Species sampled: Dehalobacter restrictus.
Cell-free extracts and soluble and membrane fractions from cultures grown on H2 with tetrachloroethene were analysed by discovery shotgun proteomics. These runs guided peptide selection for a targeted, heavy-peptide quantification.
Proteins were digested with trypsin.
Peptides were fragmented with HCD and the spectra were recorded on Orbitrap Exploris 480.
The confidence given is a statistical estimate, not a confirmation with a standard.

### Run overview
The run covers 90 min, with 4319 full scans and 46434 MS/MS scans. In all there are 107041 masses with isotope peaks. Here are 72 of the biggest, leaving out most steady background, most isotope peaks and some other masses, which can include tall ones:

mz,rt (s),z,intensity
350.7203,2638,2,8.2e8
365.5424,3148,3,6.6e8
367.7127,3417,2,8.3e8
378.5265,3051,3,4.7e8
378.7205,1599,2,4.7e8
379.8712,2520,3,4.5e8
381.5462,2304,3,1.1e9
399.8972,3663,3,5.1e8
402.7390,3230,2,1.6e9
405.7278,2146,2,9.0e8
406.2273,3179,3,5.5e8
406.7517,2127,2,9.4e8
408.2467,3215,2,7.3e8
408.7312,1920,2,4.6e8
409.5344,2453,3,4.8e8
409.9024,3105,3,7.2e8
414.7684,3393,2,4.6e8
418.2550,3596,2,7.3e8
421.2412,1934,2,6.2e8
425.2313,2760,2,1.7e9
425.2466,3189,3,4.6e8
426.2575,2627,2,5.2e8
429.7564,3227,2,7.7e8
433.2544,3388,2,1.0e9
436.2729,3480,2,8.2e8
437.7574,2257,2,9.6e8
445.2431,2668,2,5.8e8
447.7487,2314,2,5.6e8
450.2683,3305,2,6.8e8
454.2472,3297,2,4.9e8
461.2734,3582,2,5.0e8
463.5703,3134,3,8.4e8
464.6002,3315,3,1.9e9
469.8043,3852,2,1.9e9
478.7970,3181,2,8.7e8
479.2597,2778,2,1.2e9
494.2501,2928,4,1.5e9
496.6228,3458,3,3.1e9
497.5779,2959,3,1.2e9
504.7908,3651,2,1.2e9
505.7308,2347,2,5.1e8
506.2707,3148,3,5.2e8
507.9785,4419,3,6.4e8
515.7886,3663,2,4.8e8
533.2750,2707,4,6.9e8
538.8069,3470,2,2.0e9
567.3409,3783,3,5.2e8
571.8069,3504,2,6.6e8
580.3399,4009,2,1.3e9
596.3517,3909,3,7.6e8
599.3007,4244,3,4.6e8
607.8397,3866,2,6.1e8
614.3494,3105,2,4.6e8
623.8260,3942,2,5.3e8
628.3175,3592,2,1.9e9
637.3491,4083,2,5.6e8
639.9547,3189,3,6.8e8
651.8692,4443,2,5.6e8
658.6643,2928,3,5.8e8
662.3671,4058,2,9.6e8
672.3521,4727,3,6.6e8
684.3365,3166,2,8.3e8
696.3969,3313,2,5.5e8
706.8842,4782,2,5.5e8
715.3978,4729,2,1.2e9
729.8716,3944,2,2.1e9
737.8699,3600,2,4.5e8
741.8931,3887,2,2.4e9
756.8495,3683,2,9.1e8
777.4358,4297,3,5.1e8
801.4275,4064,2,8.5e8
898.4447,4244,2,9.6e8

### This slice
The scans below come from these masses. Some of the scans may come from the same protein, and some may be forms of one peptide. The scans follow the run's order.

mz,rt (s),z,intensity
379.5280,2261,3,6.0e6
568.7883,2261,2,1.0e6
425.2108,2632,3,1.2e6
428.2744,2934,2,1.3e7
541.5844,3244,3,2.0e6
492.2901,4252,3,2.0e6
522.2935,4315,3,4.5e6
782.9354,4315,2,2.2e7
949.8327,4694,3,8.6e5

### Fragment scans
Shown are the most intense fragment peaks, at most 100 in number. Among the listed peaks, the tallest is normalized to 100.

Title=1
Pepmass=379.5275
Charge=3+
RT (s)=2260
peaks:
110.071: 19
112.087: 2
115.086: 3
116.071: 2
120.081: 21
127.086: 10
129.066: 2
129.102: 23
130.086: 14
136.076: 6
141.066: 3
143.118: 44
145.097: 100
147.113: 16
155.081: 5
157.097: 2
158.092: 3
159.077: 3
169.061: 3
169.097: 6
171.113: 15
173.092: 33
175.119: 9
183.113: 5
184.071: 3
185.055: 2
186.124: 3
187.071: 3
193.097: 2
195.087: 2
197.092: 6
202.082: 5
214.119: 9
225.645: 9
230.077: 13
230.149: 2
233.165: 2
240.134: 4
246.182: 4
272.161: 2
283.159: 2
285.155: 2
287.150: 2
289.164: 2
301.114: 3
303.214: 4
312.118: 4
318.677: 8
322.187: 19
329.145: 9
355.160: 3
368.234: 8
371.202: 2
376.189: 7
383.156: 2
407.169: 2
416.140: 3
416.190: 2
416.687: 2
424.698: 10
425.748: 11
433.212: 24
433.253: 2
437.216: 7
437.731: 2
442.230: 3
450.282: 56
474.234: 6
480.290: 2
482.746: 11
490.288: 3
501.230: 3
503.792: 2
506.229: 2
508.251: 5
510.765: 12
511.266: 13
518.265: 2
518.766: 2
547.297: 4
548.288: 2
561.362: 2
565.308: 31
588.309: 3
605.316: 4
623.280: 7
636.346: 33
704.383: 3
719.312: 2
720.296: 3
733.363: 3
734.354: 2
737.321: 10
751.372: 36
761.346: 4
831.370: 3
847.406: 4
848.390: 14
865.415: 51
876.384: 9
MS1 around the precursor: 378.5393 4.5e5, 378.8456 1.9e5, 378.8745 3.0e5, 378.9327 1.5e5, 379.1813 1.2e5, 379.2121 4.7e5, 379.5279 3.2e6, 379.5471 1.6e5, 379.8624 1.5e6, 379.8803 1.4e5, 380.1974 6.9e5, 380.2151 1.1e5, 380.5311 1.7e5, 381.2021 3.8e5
Fragment assignments:
Imm-R-NH3	112.087
Imm-F	120.081
y1-H2O	129.102
y1-NH3	130.086
int. AV-CO	143.118
a2	145.097
y1	147.113
b2-H2O	155.081
int. DA-CO	159.077
int. AV	171.113
b2	173.092
int. VN-CO	186.124
int. DA	187.071
int. ND-CO	202.082
int. VN	214.119
y3^2+	225.645
int. ND	230.077
b3	272.161
y4^2+	283.159
int. AVN	285.155
int. NDA	301.114
y2	303.214
y5^2+	318.677
int. VND	329.145
y6^2+	376.189
int. NDAD	416.140
y7-NH3^2+	424.698
y7^2+	433.212
y3-NH3	433.253
y3	450.282
y8-NH3^2+	474.234
y8^2+	482.746
b5	501.230
y9^2+	518.265
y9^2+ M+1	518.766
y4-H2O	547.297
y4	565.308
y5	636.346
y6-H2O	733.363
y6-NH3	734.354
y6	751.372
y7-H2O	847.406
y7-NH3	848.390
y7	865.415
Top hit: TAVNDADFRK
Assignment confidence: 99%
Alternatives: n/a
Protein: Glycine--tRNA ligase beta subunit (glyS, A0A857DGK3)

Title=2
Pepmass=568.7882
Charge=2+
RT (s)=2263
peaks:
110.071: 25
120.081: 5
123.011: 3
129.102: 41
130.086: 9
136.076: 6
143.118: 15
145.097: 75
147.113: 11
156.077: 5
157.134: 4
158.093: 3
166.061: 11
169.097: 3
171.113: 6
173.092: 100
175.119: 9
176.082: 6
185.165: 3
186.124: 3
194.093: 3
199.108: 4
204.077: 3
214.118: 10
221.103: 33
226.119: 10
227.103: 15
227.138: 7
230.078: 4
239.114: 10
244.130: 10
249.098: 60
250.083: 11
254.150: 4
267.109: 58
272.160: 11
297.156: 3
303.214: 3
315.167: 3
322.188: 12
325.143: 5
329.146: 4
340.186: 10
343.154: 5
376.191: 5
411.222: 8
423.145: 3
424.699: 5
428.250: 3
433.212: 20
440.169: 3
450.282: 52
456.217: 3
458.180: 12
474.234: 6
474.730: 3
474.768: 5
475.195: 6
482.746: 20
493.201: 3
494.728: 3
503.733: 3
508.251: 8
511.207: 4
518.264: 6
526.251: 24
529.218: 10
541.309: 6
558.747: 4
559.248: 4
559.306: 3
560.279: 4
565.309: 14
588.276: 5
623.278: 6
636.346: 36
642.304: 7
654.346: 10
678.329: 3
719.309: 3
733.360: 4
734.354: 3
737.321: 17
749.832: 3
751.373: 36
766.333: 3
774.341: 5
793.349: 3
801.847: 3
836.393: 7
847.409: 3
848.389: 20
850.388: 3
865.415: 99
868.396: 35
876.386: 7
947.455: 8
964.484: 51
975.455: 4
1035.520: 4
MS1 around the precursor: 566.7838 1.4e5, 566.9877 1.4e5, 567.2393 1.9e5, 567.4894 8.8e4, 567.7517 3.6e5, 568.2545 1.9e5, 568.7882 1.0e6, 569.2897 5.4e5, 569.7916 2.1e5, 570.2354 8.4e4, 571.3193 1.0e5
Same neutral mass as scan 1, in a different charge state and at about the same time. Recurring here: that scan's y4, y5, y6, y6^2+, y7, y7^2+, y8^2+ and y9^2+.
Fragment assignments:
Imm-F	120.081
y1-H2O	129.102
y1-NH3	130.086
int. AV-CO	143.118
a2	145.097
y1	147.113
int. AV	171.113
b2	173.092
int. VN-CO	186.124
int. VN	214.118
int. ND	230.078
b3-H2O	254.150
b3	272.160
y2	303.214
int. VND	329.146
y6^2+	376.191
y7-NH3^2+	424.699
y7^2+	433.212
y3	450.282
y8-NH3^2+	474.234
y8^2+	482.746
y9^2+	518.264
p-NH3^2+	560.279
y4	565.309
y5	636.346
y6-H2O	733.360
y6	751.373
y7-H2O	847.409
y7-NH3	848.389
y7	865.415
y8-NH3	947.455
y8	964.484
y9	1035.520
Top hit: TAVNDADFRK
Assignment confidence: 99%
Alternatives: n/a
Protein: Glycine--tRNA ligase beta subunit (glyS, A0A857DGK3)

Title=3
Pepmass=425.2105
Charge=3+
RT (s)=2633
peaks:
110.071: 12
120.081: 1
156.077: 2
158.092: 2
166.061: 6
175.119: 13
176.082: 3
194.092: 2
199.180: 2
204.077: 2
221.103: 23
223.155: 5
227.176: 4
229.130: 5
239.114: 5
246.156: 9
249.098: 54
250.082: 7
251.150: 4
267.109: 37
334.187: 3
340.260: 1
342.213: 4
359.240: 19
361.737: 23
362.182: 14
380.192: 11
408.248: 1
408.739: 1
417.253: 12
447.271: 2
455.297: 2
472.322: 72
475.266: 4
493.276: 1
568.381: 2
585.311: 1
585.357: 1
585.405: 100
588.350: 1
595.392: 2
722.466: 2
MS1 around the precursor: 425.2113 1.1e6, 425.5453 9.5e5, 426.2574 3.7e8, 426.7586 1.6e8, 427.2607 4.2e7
Fragment assignments:
Imm-H	110.071
Imm-F	120.081
Top hit: HAGDAFPSSVTGK
Assignment confidence: 60%
Alternatives: n/a
Protein: Glycine--tRNA ligase beta subunit (glyS, A0A857DGK3), if the peptide is right

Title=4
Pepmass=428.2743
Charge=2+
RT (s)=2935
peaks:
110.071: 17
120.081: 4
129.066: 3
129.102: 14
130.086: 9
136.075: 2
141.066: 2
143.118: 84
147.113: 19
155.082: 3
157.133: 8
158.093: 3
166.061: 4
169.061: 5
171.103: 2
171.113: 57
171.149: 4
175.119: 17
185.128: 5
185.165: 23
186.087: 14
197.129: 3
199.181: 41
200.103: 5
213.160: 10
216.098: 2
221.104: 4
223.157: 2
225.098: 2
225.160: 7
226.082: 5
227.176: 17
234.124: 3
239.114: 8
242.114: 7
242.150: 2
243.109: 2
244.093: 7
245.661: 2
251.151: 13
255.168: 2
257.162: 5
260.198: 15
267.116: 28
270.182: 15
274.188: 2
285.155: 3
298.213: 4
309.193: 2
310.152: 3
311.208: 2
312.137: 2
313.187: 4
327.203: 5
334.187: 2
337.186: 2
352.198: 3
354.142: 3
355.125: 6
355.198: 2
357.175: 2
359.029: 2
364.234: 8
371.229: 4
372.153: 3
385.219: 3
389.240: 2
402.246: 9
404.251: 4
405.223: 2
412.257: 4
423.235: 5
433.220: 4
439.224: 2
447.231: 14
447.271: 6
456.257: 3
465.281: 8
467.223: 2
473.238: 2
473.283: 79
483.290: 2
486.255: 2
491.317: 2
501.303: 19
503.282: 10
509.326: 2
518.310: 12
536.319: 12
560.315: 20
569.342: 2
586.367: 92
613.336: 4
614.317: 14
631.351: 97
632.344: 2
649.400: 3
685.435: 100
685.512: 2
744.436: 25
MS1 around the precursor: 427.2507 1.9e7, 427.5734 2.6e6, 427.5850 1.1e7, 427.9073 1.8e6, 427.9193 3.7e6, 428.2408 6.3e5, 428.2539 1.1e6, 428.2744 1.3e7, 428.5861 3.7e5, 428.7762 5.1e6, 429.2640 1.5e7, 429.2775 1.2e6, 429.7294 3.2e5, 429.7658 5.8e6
Fragment assignments:
a2	143.118
int. LA-CO	157.133
y1-NH3	158.093
b2	171.113
y1	175.119
int. LA	185.128
int. VL-CO	185.165
int. AQ	200.103
int. VL	213.160
y2-NH3	257.162
b3	270.182
y2	274.188
int. LAQ	313.187
y3-NH3	385.219
y3	402.246
int. VLAQ	412.257
y4-NH3	456.257
y4	473.283
y5-NH3	569.342
y5	586.367
y6	685.435
Top hit: AVVLAQVR
Assignment confidence: 95%
Alternatives: n/a
Protein: Glycine--tRNA ligase beta subunit (glyS, A0A857DGK3)
Likely co-fragmented peptide: IIHTALQNELK, charge 3, m/z 427.25; its peaks: y1 147.113, b2 227.176, y2 260.198, b3 364.234, y3 389.240, b4 465.281, y4 503.282, b5 536.319, b6 649.400

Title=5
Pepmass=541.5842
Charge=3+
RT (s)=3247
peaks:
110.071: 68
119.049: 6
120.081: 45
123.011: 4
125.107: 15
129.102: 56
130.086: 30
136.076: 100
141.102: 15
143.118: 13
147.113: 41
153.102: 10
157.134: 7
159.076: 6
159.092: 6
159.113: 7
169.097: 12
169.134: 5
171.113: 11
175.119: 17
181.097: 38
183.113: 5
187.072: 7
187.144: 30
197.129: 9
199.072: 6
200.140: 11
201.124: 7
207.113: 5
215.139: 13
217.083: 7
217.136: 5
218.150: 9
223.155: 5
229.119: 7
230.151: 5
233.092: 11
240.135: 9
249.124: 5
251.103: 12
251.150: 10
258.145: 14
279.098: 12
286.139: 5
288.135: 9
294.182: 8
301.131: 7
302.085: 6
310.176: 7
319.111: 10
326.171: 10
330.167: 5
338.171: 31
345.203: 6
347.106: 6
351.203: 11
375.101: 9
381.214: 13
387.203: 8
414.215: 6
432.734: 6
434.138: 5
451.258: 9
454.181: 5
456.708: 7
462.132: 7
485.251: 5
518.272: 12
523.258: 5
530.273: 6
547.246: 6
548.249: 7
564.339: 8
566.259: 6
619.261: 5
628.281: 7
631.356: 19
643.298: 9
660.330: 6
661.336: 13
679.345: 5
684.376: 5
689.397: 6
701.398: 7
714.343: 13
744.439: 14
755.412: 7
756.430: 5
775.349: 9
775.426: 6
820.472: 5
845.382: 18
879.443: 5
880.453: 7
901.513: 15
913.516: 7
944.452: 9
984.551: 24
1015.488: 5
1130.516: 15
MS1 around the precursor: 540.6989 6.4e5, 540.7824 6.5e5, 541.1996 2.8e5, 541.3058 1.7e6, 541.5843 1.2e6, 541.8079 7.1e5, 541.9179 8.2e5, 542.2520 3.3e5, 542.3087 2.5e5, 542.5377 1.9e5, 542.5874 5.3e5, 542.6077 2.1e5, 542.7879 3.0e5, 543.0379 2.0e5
Fragment assignments:
Imm-H	110.071
y1-H2O	129.102
y1-NH3	130.086
Imm-Y	136.076
y1	147.113
a2	251.103
y2-H2O	258.145
b2	279.098
int. DAV	286.139
int. DTI	330.167
y6	714.343
y7	845.382
y8	944.452
y9	1015.488
y10	1130.516
Top hit: YDTIDAVMAHETEK
Assignment confidence: 99%
Alternatives: n/a
Protein: Glycine--tRNA ligase beta subunit (glyS, A0A857DGK3)

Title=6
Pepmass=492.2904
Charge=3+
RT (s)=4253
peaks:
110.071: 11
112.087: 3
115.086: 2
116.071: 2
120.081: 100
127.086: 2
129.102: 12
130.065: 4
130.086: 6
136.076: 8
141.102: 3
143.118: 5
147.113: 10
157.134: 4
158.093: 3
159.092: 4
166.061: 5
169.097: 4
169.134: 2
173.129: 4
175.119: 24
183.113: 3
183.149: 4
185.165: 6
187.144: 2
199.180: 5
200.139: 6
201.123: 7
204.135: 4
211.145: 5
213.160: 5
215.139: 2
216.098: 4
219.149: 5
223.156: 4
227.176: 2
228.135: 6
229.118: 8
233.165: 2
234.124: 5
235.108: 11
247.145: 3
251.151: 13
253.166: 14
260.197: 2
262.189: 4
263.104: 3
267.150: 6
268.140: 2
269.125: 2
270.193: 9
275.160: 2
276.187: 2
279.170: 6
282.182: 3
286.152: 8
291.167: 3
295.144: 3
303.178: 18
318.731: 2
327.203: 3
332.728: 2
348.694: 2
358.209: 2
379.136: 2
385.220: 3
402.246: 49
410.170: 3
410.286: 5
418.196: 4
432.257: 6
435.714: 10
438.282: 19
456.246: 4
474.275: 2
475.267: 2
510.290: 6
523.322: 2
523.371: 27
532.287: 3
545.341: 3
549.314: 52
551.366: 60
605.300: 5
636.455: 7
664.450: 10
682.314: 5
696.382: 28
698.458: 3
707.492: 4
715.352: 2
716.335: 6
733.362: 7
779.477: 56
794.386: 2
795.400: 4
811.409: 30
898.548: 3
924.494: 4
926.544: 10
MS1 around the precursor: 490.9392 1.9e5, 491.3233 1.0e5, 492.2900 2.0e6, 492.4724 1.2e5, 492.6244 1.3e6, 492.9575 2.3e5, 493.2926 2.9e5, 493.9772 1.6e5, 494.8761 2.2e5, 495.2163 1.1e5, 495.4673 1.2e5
Fragment assignments:
Imm-R-NH3	112.087
Imm-F	120.081
b2-NH3^2+	127.086
int. PA-CO	141.102
y1-NH3	158.093
int. PA	169.097
y1	175.119
int. LL-CO	199.180
int. LD-CO	201.123
int. FV-CO	219.149
int. LL	227.176
int. LD	229.118
int. DF-CO	235.108
int. FV	247.145
b2-NH3	253.166
int. DF	263.104
int. FF-CO	267.150
b2	270.193
y4^2+	275.160
b5^2+	276.187
int. PAL	282.182
y2-NH3	286.152
int. FF	295.144
y2	303.178
b6^2+	332.728
y5^2+	348.694
y3-NH3	385.220
y3	402.246
int. DFF	410.170
a4	410.286
b4	438.282
y8-H2O^2+	510.290
a5	523.371
y4-NH3	532.287
y4	549.314
b5	551.366
a6	636.455
b6	664.450
y5	696.382
b7	779.477
y6-NH3	794.386
y6	811.409
a8	898.548
y7	924.494
b8	926.544
Top hit: IRPALLDFFVQR
Assignment confidence: 99%
Alternatives: n/a
Protein: Glycine--tRNA ligase beta subunit (glyS, A0A857DGK3)
Likely co-fragmented peptide: NLVEIILSNNGYK, charge 3, m/z 492.94; its peaks: y1 147.113, b2 228.135, b3 327.203, b4 456.246, y6 682.314, y7 795.400

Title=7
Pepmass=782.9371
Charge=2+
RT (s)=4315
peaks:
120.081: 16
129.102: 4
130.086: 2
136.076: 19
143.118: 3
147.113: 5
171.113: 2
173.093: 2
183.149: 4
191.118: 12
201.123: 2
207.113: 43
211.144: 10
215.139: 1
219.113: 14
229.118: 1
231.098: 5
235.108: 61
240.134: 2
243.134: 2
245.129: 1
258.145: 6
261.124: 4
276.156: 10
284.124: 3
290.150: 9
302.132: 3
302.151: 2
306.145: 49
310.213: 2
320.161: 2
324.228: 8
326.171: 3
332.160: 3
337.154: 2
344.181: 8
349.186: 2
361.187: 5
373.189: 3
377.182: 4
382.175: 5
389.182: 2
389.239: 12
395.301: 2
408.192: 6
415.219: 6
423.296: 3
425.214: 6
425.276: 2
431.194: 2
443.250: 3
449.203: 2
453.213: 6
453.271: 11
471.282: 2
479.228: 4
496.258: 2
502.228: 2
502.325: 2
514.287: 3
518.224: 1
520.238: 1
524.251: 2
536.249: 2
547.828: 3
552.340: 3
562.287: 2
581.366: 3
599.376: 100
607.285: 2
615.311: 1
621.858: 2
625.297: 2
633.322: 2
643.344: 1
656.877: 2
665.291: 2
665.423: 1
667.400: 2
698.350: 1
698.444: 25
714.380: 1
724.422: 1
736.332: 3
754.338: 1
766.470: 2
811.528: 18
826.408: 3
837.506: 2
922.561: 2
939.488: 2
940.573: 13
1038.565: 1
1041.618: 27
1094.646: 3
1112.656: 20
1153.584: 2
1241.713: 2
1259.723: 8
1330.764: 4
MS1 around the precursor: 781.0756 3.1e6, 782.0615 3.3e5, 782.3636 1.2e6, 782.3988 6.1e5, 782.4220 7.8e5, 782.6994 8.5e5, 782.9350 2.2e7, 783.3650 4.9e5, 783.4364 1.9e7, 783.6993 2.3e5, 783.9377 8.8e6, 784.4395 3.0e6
Fragment assignments:
Imm-F	120.081
y1-H2O	129.102
y1-NH3	130.086
Imm-Y	136.076
y1	147.113
int. AT	173.093
int. PL-CO	183.149
int. AF-CO	191.118
a2	207.113
int. PL	211.144
int. EI-CO	215.139
int. AF	219.113
int. TE	231.098
b2	235.108
int. EI	243.134
y2-H2O	258.145
y2	276.156
int. ATE-H2O	284.124
int. AFA	290.150
int. ATE	302.132
int. FAT-H2O	302.151
b3	306.145
int. IVP	310.213
int. FAT	320.161
int. PLI	324.228
int. TEI-H2O	326.171
int. TEI	344.181
int. YAF	382.175
y3	389.239
int. ATEI	415.219
int. IVPL	423.296
int. TEIV	443.250
int. FATE	449.203
b4	453.213
int. PLIE	453.271
a5	496.258
y4	502.325
b5	524.251
y10-H2O^2+	547.828
y5-H2O	581.366
y5	599.376
b6-H2O	607.285
y11-NH3^2+	621.858
b6	625.297
y12-H2O^2+	656.877
y6	698.444
b7-H2O	736.332
b7	754.338
y7	811.528
y8-H2O	922.561
y8	940.573
y9	1041.618
y10-H2O	1094.646
y10	1112.656
y11-H2O	1241.713
y11	1259.723
y12	1330.764
Top hit: AYAFATEIVPLIEK
Assignment confidence: 99%
Alternatives: n/a
Protein: Glycine--tRNA ligase beta subunit (glyS, A0A857DGK3)

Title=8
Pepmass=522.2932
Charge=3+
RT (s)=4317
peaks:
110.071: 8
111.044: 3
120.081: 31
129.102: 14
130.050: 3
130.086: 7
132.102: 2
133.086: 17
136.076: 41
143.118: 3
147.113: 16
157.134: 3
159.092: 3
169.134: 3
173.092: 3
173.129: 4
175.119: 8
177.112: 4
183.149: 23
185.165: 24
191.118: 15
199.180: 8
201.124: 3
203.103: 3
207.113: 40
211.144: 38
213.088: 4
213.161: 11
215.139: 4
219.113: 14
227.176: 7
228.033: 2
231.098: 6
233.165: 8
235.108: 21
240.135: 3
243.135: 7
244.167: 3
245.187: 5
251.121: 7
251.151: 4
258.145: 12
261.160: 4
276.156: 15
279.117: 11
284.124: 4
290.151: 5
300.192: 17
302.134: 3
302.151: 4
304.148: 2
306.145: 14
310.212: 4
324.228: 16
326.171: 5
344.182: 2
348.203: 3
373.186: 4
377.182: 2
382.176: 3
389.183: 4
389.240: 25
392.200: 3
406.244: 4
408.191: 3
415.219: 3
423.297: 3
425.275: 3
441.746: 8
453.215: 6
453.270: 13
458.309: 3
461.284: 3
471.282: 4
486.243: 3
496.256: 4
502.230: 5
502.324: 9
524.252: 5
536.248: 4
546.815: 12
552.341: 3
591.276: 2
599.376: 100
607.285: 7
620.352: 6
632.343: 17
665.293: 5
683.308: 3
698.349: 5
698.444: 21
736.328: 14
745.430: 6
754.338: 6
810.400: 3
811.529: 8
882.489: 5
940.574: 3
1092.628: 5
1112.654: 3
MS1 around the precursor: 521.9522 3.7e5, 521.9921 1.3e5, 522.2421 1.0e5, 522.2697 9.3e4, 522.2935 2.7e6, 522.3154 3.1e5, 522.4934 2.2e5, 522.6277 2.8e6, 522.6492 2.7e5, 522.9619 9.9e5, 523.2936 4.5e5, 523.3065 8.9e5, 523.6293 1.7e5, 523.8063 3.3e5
The same neutral mass as scan 7, at another charge and at about the same time. The peaks in common include scan 7's y2, y3, y4, y5, y6, y7, y8 and y10.
Fragment assignments:
Imm-F	120.081
y1-H2O	129.102
y1-NH3	130.086
Imm-Y	136.076
y1	147.113
int. AT	173.092
int. PL-CO	183.149
int. IV-CO	185.165
int. AF-CO	191.118
int. LI-CO	199.180
int. TE-CO	203.103
a2	207.113
int. PL	211.144
int. TE-H2O	213.088
int. IV	213.161
int. EI-CO	215.139
int. AF	219.113
int. LI	227.176
int. TE	231.098
b2	235.108
int. EI	243.135
y2-H2O	258.145
y2	276.156
int. ATE-H2O	284.124
int. AFA	290.151
y5^2+	300.192
int. ATE	302.134
b3	306.145
int. IVP	310.212
int. PLI	324.228
int. TEI-H2O	326.171
int. TEI	344.182
int. YAF	382.176
y3	389.240
int. ATEI	415.219
int. IVPL	423.297
b4	453.215
int. PLIE	453.270
a5	496.256
y4	502.324
b5	524.252
y5	599.376
b6-H2O	607.285
y6	698.444
b7-H2O	736.328
b7	754.338
y7	811.529
y8	940.574
y10	1112.654
Top hit: AYAFATEIVPLIEK
Assignment confidence: 99%
Alternatives: n/a
Protein: Glycine--tRNA ligase beta subunit (glyS, A0A857DGK3)

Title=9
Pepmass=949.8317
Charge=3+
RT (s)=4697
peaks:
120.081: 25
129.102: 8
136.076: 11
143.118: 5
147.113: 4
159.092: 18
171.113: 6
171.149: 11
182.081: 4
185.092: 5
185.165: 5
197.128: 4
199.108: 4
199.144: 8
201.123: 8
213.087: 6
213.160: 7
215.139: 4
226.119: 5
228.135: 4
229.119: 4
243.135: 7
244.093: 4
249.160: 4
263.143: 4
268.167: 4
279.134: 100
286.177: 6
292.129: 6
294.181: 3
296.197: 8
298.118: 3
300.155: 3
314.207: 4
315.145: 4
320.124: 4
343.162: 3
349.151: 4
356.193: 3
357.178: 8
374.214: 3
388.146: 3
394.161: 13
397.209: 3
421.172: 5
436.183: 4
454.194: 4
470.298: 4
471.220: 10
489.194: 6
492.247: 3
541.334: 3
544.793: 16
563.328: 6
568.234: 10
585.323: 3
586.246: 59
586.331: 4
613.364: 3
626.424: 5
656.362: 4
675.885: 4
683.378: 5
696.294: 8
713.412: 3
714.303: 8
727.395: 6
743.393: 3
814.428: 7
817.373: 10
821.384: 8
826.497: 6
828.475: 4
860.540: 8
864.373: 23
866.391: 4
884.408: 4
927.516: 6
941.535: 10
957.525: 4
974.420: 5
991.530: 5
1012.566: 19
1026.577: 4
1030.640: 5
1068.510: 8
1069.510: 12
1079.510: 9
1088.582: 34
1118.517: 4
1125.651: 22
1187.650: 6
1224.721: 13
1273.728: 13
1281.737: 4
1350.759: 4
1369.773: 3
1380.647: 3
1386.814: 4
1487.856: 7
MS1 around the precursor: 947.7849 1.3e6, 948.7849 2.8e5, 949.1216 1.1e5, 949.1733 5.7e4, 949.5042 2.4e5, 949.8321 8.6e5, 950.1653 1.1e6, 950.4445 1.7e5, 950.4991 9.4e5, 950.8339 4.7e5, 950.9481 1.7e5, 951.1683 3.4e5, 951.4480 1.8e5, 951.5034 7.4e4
Fragment assignments:
Imm-F	120.081
Imm-Y	136.076
a2	171.149
y1	182.081
b2	199.144
int. GIG	228.135
b3-H2O	268.167
y2	279.134
b3	286.177
int. GSF	292.129
int. LAD	300.155
int. PTGS	343.162
int. GSFG	349.151
int. GSQD	388.146
y3	394.161
b5	470.298
int. PTGSQ	471.220
b11^2+	563.328
b6	585.323
int. PTGSQD	586.246
b14-H2O^2+	675.885
b7	713.412
b8	826.497
y8	864.373
b9	941.535
y9-H2O	974.420
b10	1012.566
b11	1125.651
b12	1224.721
b13	1281.737
b14-H2O	1350.759
Top hit: VVSLADKLDAIVGSFGIGIQPTGSQDPY
Assignment confidence: 99%
Alternatives: n/a
Protein: Glycine--tRNA ligase beta subunit (glyS, A0A857DGK3)

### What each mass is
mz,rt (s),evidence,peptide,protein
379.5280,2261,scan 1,TAVNDADFRK,glyS
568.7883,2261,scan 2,TAVNDADFRK,glyS
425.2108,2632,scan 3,HAGDAFPSSVTGK (uncertain),"glyS, if the peptide is right"
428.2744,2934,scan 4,AVVLAQVR,glyS
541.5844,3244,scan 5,YDTIDAVMAHETEK,glyS
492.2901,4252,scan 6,IRPALLDFFVQR,glyS
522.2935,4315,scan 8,AYAFATEIVPLIEK,glyS
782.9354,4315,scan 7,AYAFATEIVPLIEK,glyS
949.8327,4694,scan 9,VVSLADKLDAIVGSFGIGIQPTGSQDPY,glyS

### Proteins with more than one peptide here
- Scans 1, 2, 4, 5, 6, 7, 8 and 9: 6 peptides of Glycine--tRNA ligase beta subunit (glyS, A0A857DGK3). These scans cover residues 451-478, 524-535, 547-560, 568-575 and 628-651 of its 690 residues. Scan 3 may belong here too.